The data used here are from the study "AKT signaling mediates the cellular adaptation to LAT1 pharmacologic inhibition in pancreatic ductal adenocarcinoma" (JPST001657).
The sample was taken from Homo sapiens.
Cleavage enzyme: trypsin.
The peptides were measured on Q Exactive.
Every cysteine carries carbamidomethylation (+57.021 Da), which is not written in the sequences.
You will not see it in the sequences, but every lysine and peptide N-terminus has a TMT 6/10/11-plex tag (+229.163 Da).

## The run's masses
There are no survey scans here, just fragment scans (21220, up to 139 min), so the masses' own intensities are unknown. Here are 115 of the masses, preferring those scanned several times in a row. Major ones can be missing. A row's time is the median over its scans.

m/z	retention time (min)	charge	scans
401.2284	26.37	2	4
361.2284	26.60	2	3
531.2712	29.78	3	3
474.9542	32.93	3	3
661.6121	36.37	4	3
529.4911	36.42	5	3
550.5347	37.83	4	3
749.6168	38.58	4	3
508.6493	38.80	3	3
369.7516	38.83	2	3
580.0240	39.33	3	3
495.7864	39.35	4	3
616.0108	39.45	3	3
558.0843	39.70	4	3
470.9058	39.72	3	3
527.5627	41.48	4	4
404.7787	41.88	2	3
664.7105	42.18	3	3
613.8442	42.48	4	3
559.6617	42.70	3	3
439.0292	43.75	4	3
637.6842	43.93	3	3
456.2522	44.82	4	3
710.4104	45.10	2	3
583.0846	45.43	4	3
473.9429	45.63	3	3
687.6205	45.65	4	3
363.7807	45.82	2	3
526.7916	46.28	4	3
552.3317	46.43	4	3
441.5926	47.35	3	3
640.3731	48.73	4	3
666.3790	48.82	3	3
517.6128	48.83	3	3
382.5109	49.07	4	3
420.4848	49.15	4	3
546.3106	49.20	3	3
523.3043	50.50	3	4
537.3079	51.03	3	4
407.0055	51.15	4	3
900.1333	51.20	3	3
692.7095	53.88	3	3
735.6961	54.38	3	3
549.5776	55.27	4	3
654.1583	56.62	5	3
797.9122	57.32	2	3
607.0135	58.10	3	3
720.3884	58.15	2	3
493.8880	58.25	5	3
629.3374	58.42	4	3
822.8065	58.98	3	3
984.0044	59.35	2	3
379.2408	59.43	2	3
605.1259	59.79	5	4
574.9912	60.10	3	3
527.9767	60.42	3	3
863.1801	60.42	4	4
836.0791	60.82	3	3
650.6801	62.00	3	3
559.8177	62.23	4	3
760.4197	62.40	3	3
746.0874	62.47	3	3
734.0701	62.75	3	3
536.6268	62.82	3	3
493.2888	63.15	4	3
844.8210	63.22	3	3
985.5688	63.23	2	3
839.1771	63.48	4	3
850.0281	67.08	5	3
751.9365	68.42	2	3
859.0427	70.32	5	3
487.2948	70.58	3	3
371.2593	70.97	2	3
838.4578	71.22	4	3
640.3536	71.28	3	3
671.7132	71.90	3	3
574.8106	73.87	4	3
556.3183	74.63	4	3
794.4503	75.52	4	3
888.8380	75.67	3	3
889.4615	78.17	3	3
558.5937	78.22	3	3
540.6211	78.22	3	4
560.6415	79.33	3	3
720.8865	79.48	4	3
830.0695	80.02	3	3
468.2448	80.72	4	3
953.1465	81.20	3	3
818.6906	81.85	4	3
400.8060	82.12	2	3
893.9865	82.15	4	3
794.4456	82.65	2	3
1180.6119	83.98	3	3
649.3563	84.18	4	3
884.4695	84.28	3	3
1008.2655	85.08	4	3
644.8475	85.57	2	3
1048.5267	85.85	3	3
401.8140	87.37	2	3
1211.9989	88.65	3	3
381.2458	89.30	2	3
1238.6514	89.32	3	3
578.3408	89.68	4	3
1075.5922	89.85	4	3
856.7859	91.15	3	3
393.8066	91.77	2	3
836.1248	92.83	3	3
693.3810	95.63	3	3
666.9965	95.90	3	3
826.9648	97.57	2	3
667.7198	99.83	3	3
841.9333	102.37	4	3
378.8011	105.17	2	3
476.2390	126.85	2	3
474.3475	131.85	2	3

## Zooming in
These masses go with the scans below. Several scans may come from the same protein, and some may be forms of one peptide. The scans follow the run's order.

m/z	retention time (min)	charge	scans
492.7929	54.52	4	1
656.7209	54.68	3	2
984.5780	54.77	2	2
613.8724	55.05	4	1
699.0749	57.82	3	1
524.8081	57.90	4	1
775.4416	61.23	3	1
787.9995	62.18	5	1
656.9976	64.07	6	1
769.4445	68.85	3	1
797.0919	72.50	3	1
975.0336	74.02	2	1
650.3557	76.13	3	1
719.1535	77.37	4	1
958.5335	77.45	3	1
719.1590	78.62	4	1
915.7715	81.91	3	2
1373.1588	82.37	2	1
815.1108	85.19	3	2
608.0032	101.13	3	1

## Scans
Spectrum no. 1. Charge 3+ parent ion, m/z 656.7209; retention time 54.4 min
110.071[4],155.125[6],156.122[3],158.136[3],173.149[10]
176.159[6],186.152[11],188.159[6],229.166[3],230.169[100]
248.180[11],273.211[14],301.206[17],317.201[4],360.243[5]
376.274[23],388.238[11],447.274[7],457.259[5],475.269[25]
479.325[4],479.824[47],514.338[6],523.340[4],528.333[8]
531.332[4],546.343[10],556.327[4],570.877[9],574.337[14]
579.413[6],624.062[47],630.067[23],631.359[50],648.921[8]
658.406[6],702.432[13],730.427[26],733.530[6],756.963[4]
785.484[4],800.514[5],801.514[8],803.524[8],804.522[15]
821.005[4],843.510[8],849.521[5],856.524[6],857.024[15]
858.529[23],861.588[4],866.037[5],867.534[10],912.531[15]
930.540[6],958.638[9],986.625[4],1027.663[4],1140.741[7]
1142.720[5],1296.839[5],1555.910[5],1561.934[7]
Possible peptides:
- ASSVGVLS[+79.9663]PQKK (99%)
From: HMG domain-containing protein 4 (HMGXB4, Q9UGU5)
Assignments: 230.169 cleaved tag, 273.211 a1, 301.206 b1, 360.243 a2, 376.274 y1, 388.238 b2, 447.274 a3, 457.259 b3-H2O, 475.269 b3, 479.824 y4++, 514.338 y5-H3PO4++, 546.343 a4, 556.327 b4-H2O, 570.877 y6-H3PO4++, 574.337 b4, 624.062 prec-H3PO4+++, 631.359 b5, 648.921 y8-H3PO4++, 702.432 a6, 730.427 b6, 733.530 y2, 785.484 y11-H3PO4++, 843.510 b7, 861.588 y3, 912.531 b8-H3PO4, 958.638 y4, 1027.663 y5-H3PO4, 1140.741 y6-H3PO4, 1296.839 y8-H3PO4

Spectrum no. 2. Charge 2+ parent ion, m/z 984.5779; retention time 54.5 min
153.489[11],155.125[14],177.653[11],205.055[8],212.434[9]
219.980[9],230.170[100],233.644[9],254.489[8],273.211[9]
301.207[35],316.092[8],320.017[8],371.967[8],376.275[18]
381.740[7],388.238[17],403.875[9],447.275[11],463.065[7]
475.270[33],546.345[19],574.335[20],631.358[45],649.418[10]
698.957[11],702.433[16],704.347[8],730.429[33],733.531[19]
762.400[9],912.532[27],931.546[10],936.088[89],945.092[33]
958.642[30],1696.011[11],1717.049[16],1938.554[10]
Same neutral mass as scan 1, in a different charge state and at about the same time. The peaks in common include scan 1's b2, b3, b4, b5, b6, y1, y2 and y4.
Possible peptides:
- ASSVGVLS[+79.9663]PQKK (99%)
From: HMG domain-containing protein 4 (HMGXB4, Q9UGU5)
Assignments: 230.170 cleaved tag, 273.211 a1, 301.207 b1, 376.275 y1, 388.238 b2, 447.275 a3, 475.270 b3, 546.345 a4, 574.335 b4, 631.358 b5, 702.433 a6, 730.429 b6, 733.531 y2, 912.532 b8-H3PO4, 958.642 y4

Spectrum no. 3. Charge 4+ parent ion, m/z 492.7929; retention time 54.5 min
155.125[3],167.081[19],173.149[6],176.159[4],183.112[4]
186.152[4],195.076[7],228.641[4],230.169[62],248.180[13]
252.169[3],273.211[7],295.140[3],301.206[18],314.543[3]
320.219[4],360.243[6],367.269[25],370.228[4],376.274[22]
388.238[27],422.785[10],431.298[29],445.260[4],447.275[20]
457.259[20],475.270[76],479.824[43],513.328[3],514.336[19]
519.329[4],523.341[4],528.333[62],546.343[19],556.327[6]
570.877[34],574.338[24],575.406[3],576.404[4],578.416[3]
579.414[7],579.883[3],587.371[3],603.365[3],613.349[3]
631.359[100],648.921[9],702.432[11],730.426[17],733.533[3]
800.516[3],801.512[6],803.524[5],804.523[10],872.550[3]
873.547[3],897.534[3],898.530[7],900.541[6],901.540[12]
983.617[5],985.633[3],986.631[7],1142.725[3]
Same neutral mass as scan 2, at another charge and at about the same time. Recurring here: that scan's b1, b2, b3, b4, b5, b6, y1 and y2.
Possible peptides:
- ASSVGVLS[+79.9663]PQKK (99%)
From: HMG domain-containing protein 4 (HMGXB4, Q9UGU5)
Assignments: 230.169 cleaved tag, 273.211 a1, 301.206 b1, 320.219 y4+++, 360.243 a2, 367.269 y2++, 370.228 b2-H2O, 376.274 y1, 388.238 b2, 422.785 y3-NH3++, 431.298 y3++, 447.275 a3, 457.259 b3-H2O, 475.270 b3, 479.824 y4++, 514.336 y5-H3PO4++, 546.343 a4, 556.327 b4-H2O, 570.877 y6-H3PO4++, 574.338 b4, 603.365 a5, 613.349 b5-H2O, 631.359 b5, 648.921 y8-H3PO4++, 702.432 a6, 730.426 b6, 733.533 y2

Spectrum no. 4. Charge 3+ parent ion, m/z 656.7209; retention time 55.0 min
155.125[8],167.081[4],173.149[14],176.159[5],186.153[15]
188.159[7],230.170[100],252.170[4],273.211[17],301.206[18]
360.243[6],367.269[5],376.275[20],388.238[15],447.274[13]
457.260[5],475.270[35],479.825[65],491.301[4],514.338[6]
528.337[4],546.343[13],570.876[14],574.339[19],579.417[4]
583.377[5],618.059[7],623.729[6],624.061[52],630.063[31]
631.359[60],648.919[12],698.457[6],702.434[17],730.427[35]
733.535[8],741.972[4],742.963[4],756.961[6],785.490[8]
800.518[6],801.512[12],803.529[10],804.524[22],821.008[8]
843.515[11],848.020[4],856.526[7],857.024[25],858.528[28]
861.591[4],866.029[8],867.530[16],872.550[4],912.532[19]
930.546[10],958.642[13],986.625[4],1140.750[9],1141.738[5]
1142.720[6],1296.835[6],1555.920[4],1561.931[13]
The same precursor as scan 1. Recurring here: that scan's b5, b6, b7, y1, y2, y3, y4 and y4++.
Possible peptides:
- ASSVGVLS[+79.9663]PQKK (99%)
From: HMG domain-containing protein 4 (HMGXB4, Q9UGU5)
Assignments: 230.170 cleaved tag, 273.211 a1, 301.206 b1, 360.243 a2, 367.269 y2++, 376.275 y1, 388.238 b2, 447.274 a3, 457.260 b3-H2O, 475.270 b3, 479.825 y4++, 514.338 y5-H3PO4++, 546.343 a4, 570.876 y6-H3PO4++, 574.339 b4, 583.377 int. PQK, 624.061 prec-H3PO4+++, 631.359 b5, 648.919 y8-H3PO4++, 698.457 y9-H3PO4++, 702.434 a6, 730.427 b6, 733.535 y2, 741.972 y10-H3PO4++, 785.490 y11-H3PO4++, 843.515 b7, 861.591 y3, 912.532 b8-H3PO4, 958.642 y4, 1140.750 y6-H3PO4, 1296.835 y8-H3PO4

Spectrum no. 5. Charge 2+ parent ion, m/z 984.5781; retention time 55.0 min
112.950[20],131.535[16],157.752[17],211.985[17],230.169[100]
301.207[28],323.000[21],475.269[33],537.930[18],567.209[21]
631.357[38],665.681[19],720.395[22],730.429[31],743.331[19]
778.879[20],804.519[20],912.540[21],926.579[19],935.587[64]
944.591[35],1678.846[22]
Same precursor as scan 2. Shared peaks include scan 2's b1, b3, b5 and b6.
Possible peptides:
- ASSVGVLS[+79.9663]PQKK (90%)
From: HMG domain-containing protein 4 (HMGXB4, Q9UGU5)
Assignments: 230.169 cleaved tag, 301.207 b1, 475.269 b3, 631.357 b5, 730.429 b6, 912.540 b8-H3PO4, 935.587 prec-H3PO4++

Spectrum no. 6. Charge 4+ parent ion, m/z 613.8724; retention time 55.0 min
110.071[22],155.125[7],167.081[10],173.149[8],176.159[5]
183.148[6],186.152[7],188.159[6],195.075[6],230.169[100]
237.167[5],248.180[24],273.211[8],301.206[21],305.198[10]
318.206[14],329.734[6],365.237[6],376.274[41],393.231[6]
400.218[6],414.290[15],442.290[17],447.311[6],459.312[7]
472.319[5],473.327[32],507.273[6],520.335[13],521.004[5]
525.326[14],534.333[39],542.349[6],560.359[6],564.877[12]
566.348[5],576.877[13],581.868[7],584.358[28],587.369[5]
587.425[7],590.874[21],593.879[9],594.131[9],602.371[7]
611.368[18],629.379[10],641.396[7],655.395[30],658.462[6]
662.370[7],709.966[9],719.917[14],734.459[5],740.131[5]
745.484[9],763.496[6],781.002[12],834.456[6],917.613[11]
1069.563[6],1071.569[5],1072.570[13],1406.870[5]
Possible peptides:
- AITS[+79.9663]PLAAGSKPSKK (85%)
- AIT[+79.9663]SPLAAGSKPSKK (10%)
From: HMG domain-containing protein 4 (HMGXB4, Q9UGU5)
Assignments (top candidate): 230.169 cleaved tag, 273.211 a1, 301.206 b1, 376.274 y1, 414.290 b2, 459.312 y4++, 521.004 y9+++, 542.349 int. SKP, 584.358 b4-H3PO4, 629.379 int. SKPS, 709.966 y7++, 745.484 y8++, 781.002 y9++, 917.613 y4

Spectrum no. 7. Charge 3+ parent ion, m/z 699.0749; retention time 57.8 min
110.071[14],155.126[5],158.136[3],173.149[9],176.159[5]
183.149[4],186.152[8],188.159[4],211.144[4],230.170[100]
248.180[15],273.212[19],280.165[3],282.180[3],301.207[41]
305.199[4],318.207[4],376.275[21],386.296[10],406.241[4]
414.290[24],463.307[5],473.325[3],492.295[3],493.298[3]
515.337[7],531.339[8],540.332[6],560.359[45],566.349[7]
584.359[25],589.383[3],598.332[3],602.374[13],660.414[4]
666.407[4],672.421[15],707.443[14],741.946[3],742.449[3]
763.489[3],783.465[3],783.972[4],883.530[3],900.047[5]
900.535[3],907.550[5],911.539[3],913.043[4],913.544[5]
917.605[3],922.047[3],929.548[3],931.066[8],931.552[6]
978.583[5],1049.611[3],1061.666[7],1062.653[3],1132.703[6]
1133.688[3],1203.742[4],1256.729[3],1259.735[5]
Compared with scan 6, the neutral mass is about 357.26 Da lighter. Shared peaks include scan 6's b1, b2 and y1. Moved by the same mass, divided by the ion's charge: scan 6's y4 to 560.359 (y3 here), y7++ to 531.339 (y6++ here), y9++ to 602.374 (y8++ here).
Possible peptides:
- AITS[+79.9663]PLAAGSKPSK (99%)
From: HMG domain-containing protein 4 (HMGXB4, Q9UGU5)
Assignments: 183.149 int. PL-CO, 211.144 int. PL, 230.170 cleaved tag, 273.212 a1, 282.180 int. PLA, 301.207 b1, 376.275 y1, 386.296 a2, 414.290 b2, 463.307 y2, 515.337 b3, 531.339 y6++, 560.359 y3, 584.359 b4-H3PO4, 602.374 y8++, 707.443 y10++, 1061.666 y6, 1132.703 y7, 1203.742 y8

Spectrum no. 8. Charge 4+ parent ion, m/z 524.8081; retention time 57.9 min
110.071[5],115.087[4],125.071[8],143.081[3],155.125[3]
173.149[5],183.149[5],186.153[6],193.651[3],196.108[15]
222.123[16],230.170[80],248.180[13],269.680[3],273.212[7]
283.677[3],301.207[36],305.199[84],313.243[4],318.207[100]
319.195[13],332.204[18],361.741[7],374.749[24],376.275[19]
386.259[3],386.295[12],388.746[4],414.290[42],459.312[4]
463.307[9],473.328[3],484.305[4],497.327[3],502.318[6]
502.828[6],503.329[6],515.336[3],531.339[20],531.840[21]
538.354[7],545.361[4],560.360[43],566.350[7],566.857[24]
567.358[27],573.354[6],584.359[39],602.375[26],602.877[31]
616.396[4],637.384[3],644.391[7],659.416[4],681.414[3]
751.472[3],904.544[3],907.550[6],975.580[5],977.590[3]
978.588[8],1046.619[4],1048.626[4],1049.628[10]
Possible peptides:
- AITS[+79.9663]PLAAGSKPSK as its M+1 isotope (98%)
From: HMG domain-containing protein 4 (HMGXB4, Q9UGU5)
Assignments: 230.170 cleaved tag, 273.212 a1, 301.207 b1, 376.275 y1, 386.295 a2, 414.290 b2, 459.312 y4++, 463.307 y2, 484.305 int. GSK-H2O, 497.327 b3-H2O, 502.318 int. GSK, 502.828 y5++, 503.329 y5++ iso1, 515.336 b3, 531.339 y6++, 531.840 y6++ iso1, 560.360 y3, 566.857 y7++, 567.358 y7++ iso1, 573.354 int. AGSK, 584.359 b4-H3PO4, 602.375 y8++, 602.877 y8++ iso1, 681.414 b5-H3PO4

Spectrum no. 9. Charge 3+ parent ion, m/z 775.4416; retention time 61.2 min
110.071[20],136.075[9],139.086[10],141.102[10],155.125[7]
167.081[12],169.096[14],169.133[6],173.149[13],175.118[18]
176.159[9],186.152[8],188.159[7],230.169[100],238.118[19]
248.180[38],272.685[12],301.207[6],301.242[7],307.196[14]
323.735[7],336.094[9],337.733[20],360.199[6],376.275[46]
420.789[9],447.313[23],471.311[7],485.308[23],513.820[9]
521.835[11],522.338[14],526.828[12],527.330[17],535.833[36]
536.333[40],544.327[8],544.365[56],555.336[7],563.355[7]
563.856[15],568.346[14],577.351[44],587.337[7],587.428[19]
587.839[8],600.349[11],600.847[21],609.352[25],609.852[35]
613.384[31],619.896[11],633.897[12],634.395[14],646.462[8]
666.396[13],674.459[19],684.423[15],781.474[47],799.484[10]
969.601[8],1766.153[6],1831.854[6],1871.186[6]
Possible peptides:
- KSPPTTM[+15.9949]LLPAS[+79.9663]PAK as its M+2 isotope (99%)
From: HMG domain-containing protein 4 (HMGXB4, Q9UGU5)
Assignments: 141.102 int. PA-CO, 169.096 int. PA, 230.169 cleaved tag, 272.685 y3++, 307.196 y4-H3PO4++, 336.094 int. PAS[+79.9663], 337.733 b2++, 376.275 y1, 447.313 y2, 485.308 b5++, 526.828 b6-H2O++, 527.330 b6-H2O++ iso1, 535.833 b6++, 536.333 b6++ iso1, 544.365 y3, 587.428 b1, 600.349 b7-H2O++, 600.847 b7-H2O++ iso1, 609.352 b7++, 609.852 b7++ iso1, 613.384 y4-H3PO4, 646.462 a2, 674.459 b2, 684.423 y5-H3PO4, 781.474 y6-H3PO4

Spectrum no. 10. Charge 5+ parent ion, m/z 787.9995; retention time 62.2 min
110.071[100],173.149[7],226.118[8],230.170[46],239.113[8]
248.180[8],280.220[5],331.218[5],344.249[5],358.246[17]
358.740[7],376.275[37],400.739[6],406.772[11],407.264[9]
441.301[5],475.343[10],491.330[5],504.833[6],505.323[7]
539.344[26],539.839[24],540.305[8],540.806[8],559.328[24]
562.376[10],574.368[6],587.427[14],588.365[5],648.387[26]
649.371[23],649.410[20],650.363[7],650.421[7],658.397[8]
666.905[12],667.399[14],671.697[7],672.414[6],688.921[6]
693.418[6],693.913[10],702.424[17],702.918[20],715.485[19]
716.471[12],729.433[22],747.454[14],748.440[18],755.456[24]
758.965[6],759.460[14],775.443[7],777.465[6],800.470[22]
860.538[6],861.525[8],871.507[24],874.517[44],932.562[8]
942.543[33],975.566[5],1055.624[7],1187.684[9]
Possible peptides:
- TIDLGAAAHYTGDKAS[+79.9663]PDQNASTHTPQSSVK (45%)
- TIDLGAAAHY[+79.9663]TGDKASPDQNASTHTPQSSVK (20%)
- TIDLGAAAHYT[+79.9663]GDKASPDQNASTHTPQSSVK (15%)
- TIDLGAAAHYTGDKASPDQNAS[+79.9663]THTPQSSVK (10%)
From: Clathrin interactor 1 (CLINT1, Q14677)
Assignments (top candidate): 110.071 H immonium, 226.118 int. PQ, 230.170 cleaved tag, 239.113 int. TH, 331.218 b1, 376.275 y1, 475.343 y2, 540.305 b9++, 540.806 b9++ iso1, 559.328 b3, 562.376 y3, 649.410 y4, 672.414 b4, 729.433 b5, 759.460 y5-H2O, 777.465 y5, 800.470 b6, 871.507 b7, 874.517 y6, 942.543 b8, 975.566 y7

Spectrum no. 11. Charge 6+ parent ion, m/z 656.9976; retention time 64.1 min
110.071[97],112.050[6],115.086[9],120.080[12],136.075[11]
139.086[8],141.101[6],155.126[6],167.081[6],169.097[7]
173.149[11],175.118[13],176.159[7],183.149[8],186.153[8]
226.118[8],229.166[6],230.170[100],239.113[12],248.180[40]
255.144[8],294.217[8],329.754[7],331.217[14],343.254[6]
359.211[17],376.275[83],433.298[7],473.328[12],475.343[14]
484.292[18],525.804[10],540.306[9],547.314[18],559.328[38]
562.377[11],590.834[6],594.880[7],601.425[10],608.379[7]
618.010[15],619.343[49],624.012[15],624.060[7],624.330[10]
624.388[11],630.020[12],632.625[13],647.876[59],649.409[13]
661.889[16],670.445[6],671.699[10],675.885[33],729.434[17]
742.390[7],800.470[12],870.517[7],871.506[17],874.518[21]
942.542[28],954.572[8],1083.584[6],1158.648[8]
Possible peptides:
- TIDLGAAAHY[+79.9663]TGDKASPDQN[+0.9840]ASTHTPQSSVK (25%)
- TIDLGAAAHYTGDKAS[+79.9663]PDQNASTHTPQSSVK as its M+1 isotope (20%)
- TIDLGAAAHY[+79.9663]TGDKASPDQNASTHTPQSSVK as its M+1 isotope (15%)
- TIDLGAAAHYTGDKASPDQNASTHT[+79.9663]PQSSVK as its M+1 isotope (10%)
From: Clathrin interactor 1 (CLINT1, Q14677), if the peptide is right
Assignments (top candidate): 110.071 H immonium, 136.075 Y immonium, 230.170 cleaved tag, 331.217 b1, 376.275 y1, 475.343 y2, 540.306 b9++, 559.328 b3, 562.377 y3, 649.409 y4, 729.434 b5, 800.470 b6, 871.506 b7, 874.518 y6, 942.542 b8

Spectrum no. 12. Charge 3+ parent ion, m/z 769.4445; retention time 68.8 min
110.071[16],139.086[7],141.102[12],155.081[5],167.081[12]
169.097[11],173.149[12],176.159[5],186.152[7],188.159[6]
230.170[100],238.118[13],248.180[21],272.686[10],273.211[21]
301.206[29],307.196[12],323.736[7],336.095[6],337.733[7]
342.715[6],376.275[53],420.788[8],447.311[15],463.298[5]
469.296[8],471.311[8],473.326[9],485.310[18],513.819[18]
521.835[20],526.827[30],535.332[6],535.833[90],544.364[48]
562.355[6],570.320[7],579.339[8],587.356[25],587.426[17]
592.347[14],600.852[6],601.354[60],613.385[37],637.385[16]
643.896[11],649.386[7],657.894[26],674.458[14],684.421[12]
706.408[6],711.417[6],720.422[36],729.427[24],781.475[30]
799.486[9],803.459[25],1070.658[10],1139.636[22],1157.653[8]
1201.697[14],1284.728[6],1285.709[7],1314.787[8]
Possible peptides:
- KSPPTTMLLPAS[+79.9663]PAK (99%)
From: HMG domain-containing protein 4 (HMGXB4, Q9UGU5)
Assignments: 141.102 int. PA-CO, 169.097 int. PA, 230.170 cleaved tag, 272.686 y3++, 307.196 y4-H3PO4++, 336.095 int. PAS[+79.9663], 337.733 b2++, 342.715 y5-H3PO4++, 376.275 y1, 447.311 y2, 485.310 b5++, 526.827 b6-H2O++, 535.833 b6++, 544.364 y3, 587.426 b1, 592.347 b7-H2O++, 601.354 b7++, 613.385 y4-H3PO4, 649.386 b8-NH3++, 657.894 b8++, 674.458 b2, 684.421 y5-H3PO4, 781.475 y6-H3PO4, 1070.658 b6, 1201.697 b7, 1314.787 b8

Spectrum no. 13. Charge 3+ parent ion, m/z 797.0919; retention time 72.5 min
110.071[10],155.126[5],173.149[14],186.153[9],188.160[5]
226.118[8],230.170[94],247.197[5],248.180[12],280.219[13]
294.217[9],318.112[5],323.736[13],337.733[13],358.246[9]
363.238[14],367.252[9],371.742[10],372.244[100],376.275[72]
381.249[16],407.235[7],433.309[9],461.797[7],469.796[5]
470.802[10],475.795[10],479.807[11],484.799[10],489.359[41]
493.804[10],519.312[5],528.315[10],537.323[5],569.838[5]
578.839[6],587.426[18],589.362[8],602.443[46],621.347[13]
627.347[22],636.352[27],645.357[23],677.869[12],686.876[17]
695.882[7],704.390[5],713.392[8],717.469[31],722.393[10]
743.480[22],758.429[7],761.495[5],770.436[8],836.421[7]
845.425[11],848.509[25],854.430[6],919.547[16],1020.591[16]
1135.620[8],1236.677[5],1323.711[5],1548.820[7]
Possible peptides:
- KSS[+79.9663]PQSTDTAMDLLK (85%)
- KSSPQS[+79.9663]TDTAMDLLK (15%)
From: HMG domain-containing protein 4 (HMGXB4, Q9UGU5)
Assignments (top candidate): 226.118 int. PQ, 230.170 cleaved tag, 294.217 b1++, 318.112 int. AMD, 337.733 b2++, 372.244 b3-H3PO4++, 376.275 y1, 484.799 b5-H3PO4++, 489.359 y2, 528.315 b6-H3PO4++, 578.839 b7-H3PO4++, 587.426 b1, 602.443 y3, 636.352 b8-H3PO4++, 686.876 b9-H3PO4++, 717.469 y4, 722.393 b10-H3PO4++, 743.480 b3-H3PO4, 845.425 b12-H3PO4++, 848.509 y5, 919.547 y6, 1020.591 y7, 1135.620 y8, 1236.677 y9, 1323.711 y10, 1548.820 y12

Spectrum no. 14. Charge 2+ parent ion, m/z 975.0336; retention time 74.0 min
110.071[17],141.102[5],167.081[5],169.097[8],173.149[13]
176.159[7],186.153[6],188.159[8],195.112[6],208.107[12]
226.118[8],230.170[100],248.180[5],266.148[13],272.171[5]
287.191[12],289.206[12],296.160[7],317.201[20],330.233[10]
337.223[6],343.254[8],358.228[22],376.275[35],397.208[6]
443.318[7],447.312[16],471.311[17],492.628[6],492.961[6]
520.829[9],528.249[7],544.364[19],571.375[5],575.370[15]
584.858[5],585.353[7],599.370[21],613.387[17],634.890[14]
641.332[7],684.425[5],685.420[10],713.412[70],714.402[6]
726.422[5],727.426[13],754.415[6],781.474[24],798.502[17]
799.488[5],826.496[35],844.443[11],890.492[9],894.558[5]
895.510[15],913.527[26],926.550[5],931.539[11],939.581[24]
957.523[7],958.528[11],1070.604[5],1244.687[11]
Against scan 12, this peptide measures about 357.26 Da lighter. Shared peaks include scan 12's y1, y2 and y3. Shifted by that mass: that scan's b2 to 317.201 (b1 here), b7 to 844.443 (b6 here), b8 to 957.523 (b7 here).
Possible peptides:
- SPPTTMLLPAS[+79.9663]PAK (99%)
From: HMG domain-containing protein 4 (HMGXB4, Q9UGU5)
Assignments: 230.170 cleaved tag, 289.206 a1, 296.160 int. PPT, 317.201 b1, 376.275 y1, 397.208 int. PPTT, 447.312 y2, 528.249 int. PPTTM, 544.364 y3, 613.387 y4-H3PO4, 641.332 int. PPTTML, 684.425 y5-H3PO4, 781.474 y6-H3PO4, 844.443 b6, 894.558 y7-H3PO4, 957.523 b7, 1070.604 b8

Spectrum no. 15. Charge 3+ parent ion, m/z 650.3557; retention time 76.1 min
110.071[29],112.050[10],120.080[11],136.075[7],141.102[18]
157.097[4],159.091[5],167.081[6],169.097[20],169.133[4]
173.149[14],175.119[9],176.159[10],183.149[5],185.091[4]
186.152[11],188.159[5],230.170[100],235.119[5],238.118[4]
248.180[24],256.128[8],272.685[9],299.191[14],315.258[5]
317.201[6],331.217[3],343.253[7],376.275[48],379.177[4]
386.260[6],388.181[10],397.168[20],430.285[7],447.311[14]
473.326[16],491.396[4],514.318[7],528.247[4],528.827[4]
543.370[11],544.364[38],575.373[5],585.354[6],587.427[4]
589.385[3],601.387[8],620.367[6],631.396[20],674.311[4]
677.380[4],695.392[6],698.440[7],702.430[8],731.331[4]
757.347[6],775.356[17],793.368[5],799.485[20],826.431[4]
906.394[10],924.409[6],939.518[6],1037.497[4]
Same neutral mass as scan 14, in a different charge state, but 2 min later. A modification may sit on another residue here, which would move the fragments between the two sites. Recurring here: scan 14's y1, y2 and y3.
Possible peptides:
- S[+79.9663]PPTTMLLPASPAK (95%)
- SPPT[+79.9663]TMLLPASPAK (5%)
From: HMG domain-containing protein 4 (HMGXB4, Q9UGU5)
Assignments (top candidate): 230.170 cleaved tag, 238.118 int. PAS-H2O, 256.128 int. PAS, 272.685 y3++, 376.275 y1, 397.168 b1, 430.285 y2-NH3, 447.311 y2, 528.247 int. PPTTM, 544.364 y3, 620.367 y10-H2O++, 631.396 y4, 674.311 b4-H2O, 695.392 b5-H3PO4, 702.430 y5, 775.356 b5-H2O, 793.368 b5, 799.485 y6, 826.431 b6-H3PO4, 906.394 b6-H2O, 924.409 b6, 939.518 b7-H3PO4, 1037.497 b7

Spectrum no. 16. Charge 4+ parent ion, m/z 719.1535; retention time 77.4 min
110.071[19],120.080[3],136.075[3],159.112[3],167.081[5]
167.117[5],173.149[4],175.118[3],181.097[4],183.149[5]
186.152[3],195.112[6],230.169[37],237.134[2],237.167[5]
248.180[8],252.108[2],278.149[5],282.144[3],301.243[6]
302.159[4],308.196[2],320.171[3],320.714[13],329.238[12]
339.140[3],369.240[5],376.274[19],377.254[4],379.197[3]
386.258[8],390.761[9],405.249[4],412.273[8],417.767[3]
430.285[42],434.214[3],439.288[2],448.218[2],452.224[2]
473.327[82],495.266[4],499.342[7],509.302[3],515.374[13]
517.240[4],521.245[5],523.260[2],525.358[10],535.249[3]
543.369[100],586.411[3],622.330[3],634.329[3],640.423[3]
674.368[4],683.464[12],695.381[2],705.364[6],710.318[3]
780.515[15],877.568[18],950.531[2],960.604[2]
Possible peptides:
- VTIPPPSSSVAISNHVT[+79.9663]PPPIPK (60%)
- VTIPPPSS[+79.9663]SVAISNHVTPPPIPK (10%)
- VTIPPPSSSVAIS[+79.9663]NHVTPPPIPK (10%)
- VTIPPPSSS[+79.9663]VAISNHVTPPPIPK (10%)
From: Adaptin ear-binding coat-associated protein 1 (NECAP1, Q8NC96)
Assignments (top candidate): 110.071 H immonium, 167.117 int. PP-CO, 195.112 int. PP, 230.169 cleaved tag, 237.134 int. HV, 237.167 y2++, 252.108 int. NH, 282.144 int. PPS, 301.243 a1, 308.196 int. IPP, 329.238 b1, 339.140 int. SNH, 376.274 y1, 379.197 int. PPPS, 390.761 y5++, 405.249 int. IPPP, 412.273 b2-H2O, 430.285 b2, 439.288 y6++, 452.224 int. ISNH, 473.327 y2, 515.374 a3, 525.358 b3-H2O, 543.369 b3, 586.411 y3, 640.423 b4, 683.464 y4, 780.515 y5, 877.568 y6, 960.604 y7-H3PO4

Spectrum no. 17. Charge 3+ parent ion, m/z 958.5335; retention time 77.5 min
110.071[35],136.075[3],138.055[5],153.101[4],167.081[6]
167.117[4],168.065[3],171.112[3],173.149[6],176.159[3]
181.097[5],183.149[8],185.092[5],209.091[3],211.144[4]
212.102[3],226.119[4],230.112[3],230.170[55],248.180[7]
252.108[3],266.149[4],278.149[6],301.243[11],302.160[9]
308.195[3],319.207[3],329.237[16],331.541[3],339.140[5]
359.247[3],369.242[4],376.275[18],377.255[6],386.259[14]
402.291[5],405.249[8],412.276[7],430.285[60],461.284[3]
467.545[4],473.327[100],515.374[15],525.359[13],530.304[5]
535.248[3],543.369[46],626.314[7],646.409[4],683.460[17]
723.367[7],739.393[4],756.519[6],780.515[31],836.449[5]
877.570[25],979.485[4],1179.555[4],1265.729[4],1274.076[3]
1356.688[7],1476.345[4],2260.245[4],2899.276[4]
Possible peptides:
- VTIPPPSSSVAISNHVT[+79.9663]PPPIPK (75%)
- VTIPPPSSSVAIS[+79.9663]NHVTPPPIPK (10%)
From: Adaptin ear-binding coat-associated protein 1 (NECAP1, Q8NC96)
Assignments (top candidate): 110.071 H immonium, 167.081 int. PS-H2O, 171.112 int. VA, 183.149 int. IP-CO, 185.092 int. PS, 211.144 int. IP, 230.170 cleaved tag, 252.108 int. NH, 301.243 a1, 308.195 int. IPP, 329.237 b1, 339.140 int. SNH, 359.247 y1-NH3, 376.275 y1, 402.291 a2, 405.249 int. IPPP, 412.276 b2-H2O, 430.285 b2, 473.327 y2, 515.374 a3, 525.359 b3-H2O, 543.369 b3, 683.460 y4, 739.393 y11-H2O++, 780.515 y5, 877.570 y6, 1265.729 b11

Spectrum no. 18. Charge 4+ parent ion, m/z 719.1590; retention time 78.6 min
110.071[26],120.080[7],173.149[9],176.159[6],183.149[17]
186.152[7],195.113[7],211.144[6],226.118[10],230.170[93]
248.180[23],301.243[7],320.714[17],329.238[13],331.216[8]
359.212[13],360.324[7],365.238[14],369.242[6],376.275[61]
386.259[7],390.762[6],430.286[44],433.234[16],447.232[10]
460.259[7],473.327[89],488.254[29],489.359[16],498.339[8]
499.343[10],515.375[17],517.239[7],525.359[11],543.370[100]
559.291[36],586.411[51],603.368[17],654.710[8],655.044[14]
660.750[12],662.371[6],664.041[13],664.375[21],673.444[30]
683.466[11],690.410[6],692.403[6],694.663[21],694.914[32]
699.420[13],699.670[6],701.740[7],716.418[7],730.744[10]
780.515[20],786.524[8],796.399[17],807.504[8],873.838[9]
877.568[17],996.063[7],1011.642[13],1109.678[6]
Possible peptides:
- VTIPPPSSSVAISNHVT[+79.9663]PPPIPK (45%)
- VTIPPPSSSVAIS[+79.9663]NHVTPPPIPK (15%)
- VTIPPPS[+79.9663]SSVAISNHVTPPPIPK (10%)
- VTIPPPSS[+79.9663]SVAISNHVTPPPIPK (10%)
From: Adaptin ear-binding coat-associated protein 1 (NECAP1, Q8NC96), if the peptide is right
Assignments (top candidate): 110.071 H immonium, 183.149 int. IP-CO, 195.113 int. PP, 211.144 int. IP, 230.170 cleaved tag, 301.243 a1, 329.238 b1, 376.275 y1, 390.762 y5++, 430.286 b2, 473.327 y2, 515.375 a3, 525.359 b3-H2O, 543.370 b3, 586.411 y3, 683.466 y4, 694.663 prec-H3PO4++++, 694.914 prec-H3PO4++++ iso1, 780.515 y5, 877.568 y6

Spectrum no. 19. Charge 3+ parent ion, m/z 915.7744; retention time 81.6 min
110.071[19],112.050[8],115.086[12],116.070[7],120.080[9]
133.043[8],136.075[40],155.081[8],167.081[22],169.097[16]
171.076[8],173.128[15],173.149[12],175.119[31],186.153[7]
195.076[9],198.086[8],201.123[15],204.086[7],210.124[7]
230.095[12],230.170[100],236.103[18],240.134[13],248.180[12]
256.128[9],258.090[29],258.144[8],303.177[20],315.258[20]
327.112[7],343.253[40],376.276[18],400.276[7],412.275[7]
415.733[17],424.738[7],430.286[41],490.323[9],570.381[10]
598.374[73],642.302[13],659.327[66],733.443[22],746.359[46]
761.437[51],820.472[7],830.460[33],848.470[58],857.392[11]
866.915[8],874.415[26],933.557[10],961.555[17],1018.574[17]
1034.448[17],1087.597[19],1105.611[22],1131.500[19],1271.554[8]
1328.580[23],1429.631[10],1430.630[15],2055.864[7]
Possible peptides:
- LSPAYSLGSLTGAS[+79.9663]PCQSPCVQR (90%)
From: Pleckstrin homology-like domain family B member 1 (PHLDB1, Q86UU1)
Assignments: 133.043 C(cam) immonium, 136.075 Y immonium, 169.097 int. PA, 173.128 int. SL-CO, 175.119 y1, 201.123 int. SL, 230.095 int. PC-CO, 230.170 cleaved tag, 240.134 int. SLG-H2O, 256.128 int. SPA, 258.090 int. PC, 258.144 int. SLG, 303.177 y2, 315.258 a1, 343.253 b1, 412.275 b2-H2O, 430.286 b2, 570.381 a4, 598.374 b4, 642.302 y5-NH3, 659.327 y5, 733.443 a5, 746.359 y6, 761.437 b5, 820.472 a6, 830.460 b6-H2O, 848.470 b6, 857.392 y7-NH3, 874.415 y7, 933.557 a7, 961.555 b7, 1018.574 b8, 1034.448 y8, 1087.597 b9-H2O, 1105.611 b9, 1131.500 y9, 1271.554 y11-H3PO4, 1328.580 y12-H3PO4, 1429.631 y13-H3PO4, 1430.630 y13-H3PO4 iso1

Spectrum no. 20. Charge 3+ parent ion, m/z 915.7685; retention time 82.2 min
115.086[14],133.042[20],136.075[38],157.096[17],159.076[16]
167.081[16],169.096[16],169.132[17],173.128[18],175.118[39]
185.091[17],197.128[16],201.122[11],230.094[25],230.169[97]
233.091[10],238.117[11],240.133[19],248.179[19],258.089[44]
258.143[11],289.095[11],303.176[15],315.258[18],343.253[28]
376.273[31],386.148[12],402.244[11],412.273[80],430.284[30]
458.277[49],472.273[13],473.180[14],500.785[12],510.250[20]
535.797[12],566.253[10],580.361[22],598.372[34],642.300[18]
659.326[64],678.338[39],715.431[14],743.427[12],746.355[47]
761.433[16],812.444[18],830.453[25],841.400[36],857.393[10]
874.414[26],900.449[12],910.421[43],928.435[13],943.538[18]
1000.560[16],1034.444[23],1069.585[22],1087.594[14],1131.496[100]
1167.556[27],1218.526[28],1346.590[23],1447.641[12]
The same precursor as scan 19. A modification may sit on another residue here, which would move the fragments between the two sites. The peaks in common include that scan's b1, y1, y2, y5, y6, y7, y8 and y9.
Possible peptides:
- LS[+79.9663]PAYSLGSLTGASPCQSPCVQR (99%)
From: Pleckstrin homology-like domain family B member 1 (PHLDB1, Q86UU1)
Assignments: 133.042 C(cam) immonium, 136.075 Y immonium, 157.096 int. SP-CO, 159.076 int. TG, 167.081 int. SP-H2O, 169.096 int. PA, 173.128 int. SL-CO, 175.118 y1, 185.091 int. SP, 201.122 int. SL, 230.094 int. PC-CO, 230.169 cleaved tag, 240.133 int. SLG-H2O, 258.089 int. PC, 258.143 int. SLG, 289.095 int. CQ, 303.176 y2, 315.258 a1, 343.253 b1, 386.148 int. PCQ, 402.244 y3, 412.273 b2-H3PO4, 473.180 int. SPCQ, 510.250 b2, 566.253 y9++, 580.361 b4-H3PO4, 642.300 y5-NH3, 659.326 y5, 678.338 b4, 743.427 b5-H3PO4, 746.355 y6, 830.453 b6-H3PO4, 841.400 b5, 857.393 y7-NH3, 874.414 y7, 910.421 b6-H2O, 928.435 b6, 943.538 b7-H3PO4, 1000.560 b8-H3PO4, 1034.444 y8, 1087.594 b9-H3PO4, 1131.496 y9, 1167.556 b9-H2O, 1218.526 y10, 1346.590 y12, 1447.641 y13

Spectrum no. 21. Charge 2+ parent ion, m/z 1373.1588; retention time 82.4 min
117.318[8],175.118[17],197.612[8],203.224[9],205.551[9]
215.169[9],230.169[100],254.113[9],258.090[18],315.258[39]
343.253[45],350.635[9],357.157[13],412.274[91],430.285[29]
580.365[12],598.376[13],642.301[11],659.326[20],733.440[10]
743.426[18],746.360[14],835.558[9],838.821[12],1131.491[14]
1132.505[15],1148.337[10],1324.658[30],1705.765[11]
Same neutral mass as scan 19, at another charge. A modification may sit on another residue here, which would move the fragments between the two sites. Recurring here: scan 19's b1, y1, y5, y6 and y9.
Possible peptides:
- LS[+79.9663]PAYSLGSLTGASPCQSPCVQR (60%)
- LSPAYSLGSLTGAS[+79.9663]PCQSPCVQR (15%)
- LSPAYS[+79.9663]LGSLTGASPCQSPCVQR (5%)
From: Pleckstrin homology-like domain family B member 1 (PHLDB1, Q86UU1)
Assignments (top candidate): 175.118 y1, 230.169 cleaved tag, 258.090 int. PC, 315.258 a1, 343.253 b1, 357.157 int. PCV, 412.274 b2-H3PO4, 580.365 b4-H3PO4, 642.301 y5-NH3, 659.326 y5, 743.426 b5-H3PO4, 746.360 y6, 1131.491 y9

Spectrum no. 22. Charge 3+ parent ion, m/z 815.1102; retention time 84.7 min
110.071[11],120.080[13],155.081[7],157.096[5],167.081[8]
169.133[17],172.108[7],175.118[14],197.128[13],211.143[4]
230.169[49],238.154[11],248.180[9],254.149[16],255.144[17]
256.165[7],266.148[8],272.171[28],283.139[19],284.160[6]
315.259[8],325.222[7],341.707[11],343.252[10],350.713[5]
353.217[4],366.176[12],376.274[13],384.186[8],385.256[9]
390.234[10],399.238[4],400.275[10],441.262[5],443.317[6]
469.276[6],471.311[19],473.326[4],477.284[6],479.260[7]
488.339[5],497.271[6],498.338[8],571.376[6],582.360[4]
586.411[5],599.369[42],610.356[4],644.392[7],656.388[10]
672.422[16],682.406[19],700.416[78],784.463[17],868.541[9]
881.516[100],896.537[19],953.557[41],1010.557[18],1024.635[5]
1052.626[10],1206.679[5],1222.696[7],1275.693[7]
Possible peptides:
- LGAQTPVGVST[+79.9663]LEPGQTLLPR (75%)
- LGAQTPVGVS[+79.9663]TLEPGQTLLPR (20%)
From: FERM, ARHGEF and pleckstrin domain-containing protein 2 (FARP2, O94887)
Assignments (top candidate): 155.081 int. PG, 157.096 int. VG, 169.133 int. PV-CO, 175.118 y1, 197.128 int. PV, 211.143 int. LP, 230.169 cleaved tag, 254.149 int. PVG, 255.144 y2-NH3, 256.165 int. VGV, 272.171 y2, 283.139 int. PGQ, 315.259 a1, 343.252 b1, 353.217 int. PVGV, 384.186 int. PGQT, 385.256 y3, 400.275 b2, 441.262 y8++, 443.317 a3, 471.311 b3, 497.271 y9-NH3++, 498.338 y4, 571.376 a4, 582.360 y5-NH3, 599.369 b4, 610.356 int. PGQTLL, 672.422 a5, 682.406 b5-H2O, 700.416 b5, 784.463 y7, 868.541 a7, 881.516 y8, 896.537 b7, 953.557 b8, 1010.557 y9, 1024.635 a9, 1052.626 b9, 1206.679 y11-H3PO4, 1222.696 b11-H3PO4

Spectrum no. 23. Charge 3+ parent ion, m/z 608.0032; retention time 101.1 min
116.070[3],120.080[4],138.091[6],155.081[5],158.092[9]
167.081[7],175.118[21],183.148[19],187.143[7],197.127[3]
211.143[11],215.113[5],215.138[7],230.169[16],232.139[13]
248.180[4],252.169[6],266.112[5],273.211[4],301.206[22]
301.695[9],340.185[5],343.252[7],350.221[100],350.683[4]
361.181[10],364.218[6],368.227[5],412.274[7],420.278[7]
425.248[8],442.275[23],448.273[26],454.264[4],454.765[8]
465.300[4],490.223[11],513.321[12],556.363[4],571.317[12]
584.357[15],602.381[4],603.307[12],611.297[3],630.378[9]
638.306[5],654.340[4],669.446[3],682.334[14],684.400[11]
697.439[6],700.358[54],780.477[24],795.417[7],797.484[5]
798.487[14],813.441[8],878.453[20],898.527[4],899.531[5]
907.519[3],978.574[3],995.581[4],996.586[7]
Possible peptides:
- LS[+79.9663]TAITLLPLEEGR (85%)
- LST[+79.9663]AITLLPLEEGR (10%)
From: Pleckstrin homology-like domain family B member 1 (PHLDB1, Q86UU1)
Assignments (top candidate): 158.092 y1-NH3, 175.118 y1, 215.113 y2-NH3, 230.169 cleaved tag, 232.139 y2, 340.185 int. PLE, 343.252 b1, 350.683 y6++, 361.181 y3, 412.274 b2-H3PO4, 454.765 y8-H2O++, 490.223 y4, 513.321 b3-H3PO4, 584.357 b4-H3PO4, 603.307 y5, 611.297 b3, 654.340 a4, 682.334 b4, 697.439 b5-H3PO4, 700.358 y6, 795.417 b5, 798.487 b6-H3PO4, 813.441 y7, 878.453 b6-H2O

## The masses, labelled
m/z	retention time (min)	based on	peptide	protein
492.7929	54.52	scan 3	ASSVGVLS[+79.9663]PQKK	HMGXB4
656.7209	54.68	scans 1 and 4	ASSVGVLS[+79.9663]PQKK	HMGXB4
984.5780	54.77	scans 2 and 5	ASSVGVLS[+79.9663]PQKK	HMGXB4
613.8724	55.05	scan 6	AITS[+79.9663]PLAAGSKPSKK (site uncertain)	HMGXB4
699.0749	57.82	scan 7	AITS[+79.9663]PLAAGSKPSK	HMGXB4
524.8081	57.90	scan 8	AITS[+79.9663]PLAAGSKPSK as its M+1 isotope	HMGXB4
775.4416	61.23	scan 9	KSPPTTM[+15.9949]LLPAS[+79.9663]PAK as its M+2 isotope	HMGXB4
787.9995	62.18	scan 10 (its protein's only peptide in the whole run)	TIDLGAAAHYTGDKAS[+79.9663]PDQNASTHTPQSSVK (site uncertain)	CLINT1 (rests on one peptide)
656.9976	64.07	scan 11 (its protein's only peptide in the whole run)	TIDLGAAAHY[+79.9663]TGDKASPDQN[+0.9840]ASTHTPQSSVK (only a guess)	CLINT1, if the peptide is right (rests on one peptide)
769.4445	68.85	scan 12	KSPPTTMLLPAS[+79.9663]PAK	HMGXB4
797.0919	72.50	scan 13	KSS[+79.9663]PQSTDTAMDLLK (site uncertain)	HMGXB4
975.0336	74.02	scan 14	SPPTTMLLPAS[+79.9663]PAK	HMGXB4
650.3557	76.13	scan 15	S[+79.9663]PPTTMLLPASPAK (site uncertain)	HMGXB4
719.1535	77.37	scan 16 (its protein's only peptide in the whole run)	VTIPPPSSSVAISNHVT[+79.9663]PPPIPK (site uncertain)	NECAP1 (rests on one peptide)
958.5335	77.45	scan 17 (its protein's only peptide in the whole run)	VTIPPPSSSVAISNHVT[+79.9663]PPPIPK (site uncertain)	NECAP1 (rests on one peptide)
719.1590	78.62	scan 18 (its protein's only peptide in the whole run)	VTIPPPSSSVAISNHVT[+79.9663]PPPIPK (only a guess)	NECAP1, if the peptide is right (rests on one peptide)
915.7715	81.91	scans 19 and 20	LS[+79.9663]PAYSLGSLTGASPCQSPCVQR	PHLDB1
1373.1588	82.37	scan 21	LS[+79.9663]PAYSLGSLTGASPCQSPCVQR (site uncertain)	PHLDB1
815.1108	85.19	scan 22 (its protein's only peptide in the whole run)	LGAQTPVGVST[+79.9663]LEPGQTLLPR (site uncertain)	FARP2 (rests on one peptide)
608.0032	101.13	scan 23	LS[+79.9663]TAITLLPLEEGR (site uncertain)	PHLDB1

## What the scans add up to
- Scans 1, 2, 3, 4, 5, 6, 7, 8, 9, 12, 13, 14 and 15: 6 peptides of HMG domain-containing protein 4 (HMGXB4, Q9UGU5). These scans cover residues 100-129 and 490-515 of its 601 residues.
- Scans 19, 20, 21 and 23: 2 peptides of Pleckstrin homology-like domain family B member 1 (PHLDB1, Q86UU1). These scans cover residues 50-63 and 538-560 of its 1377 residues.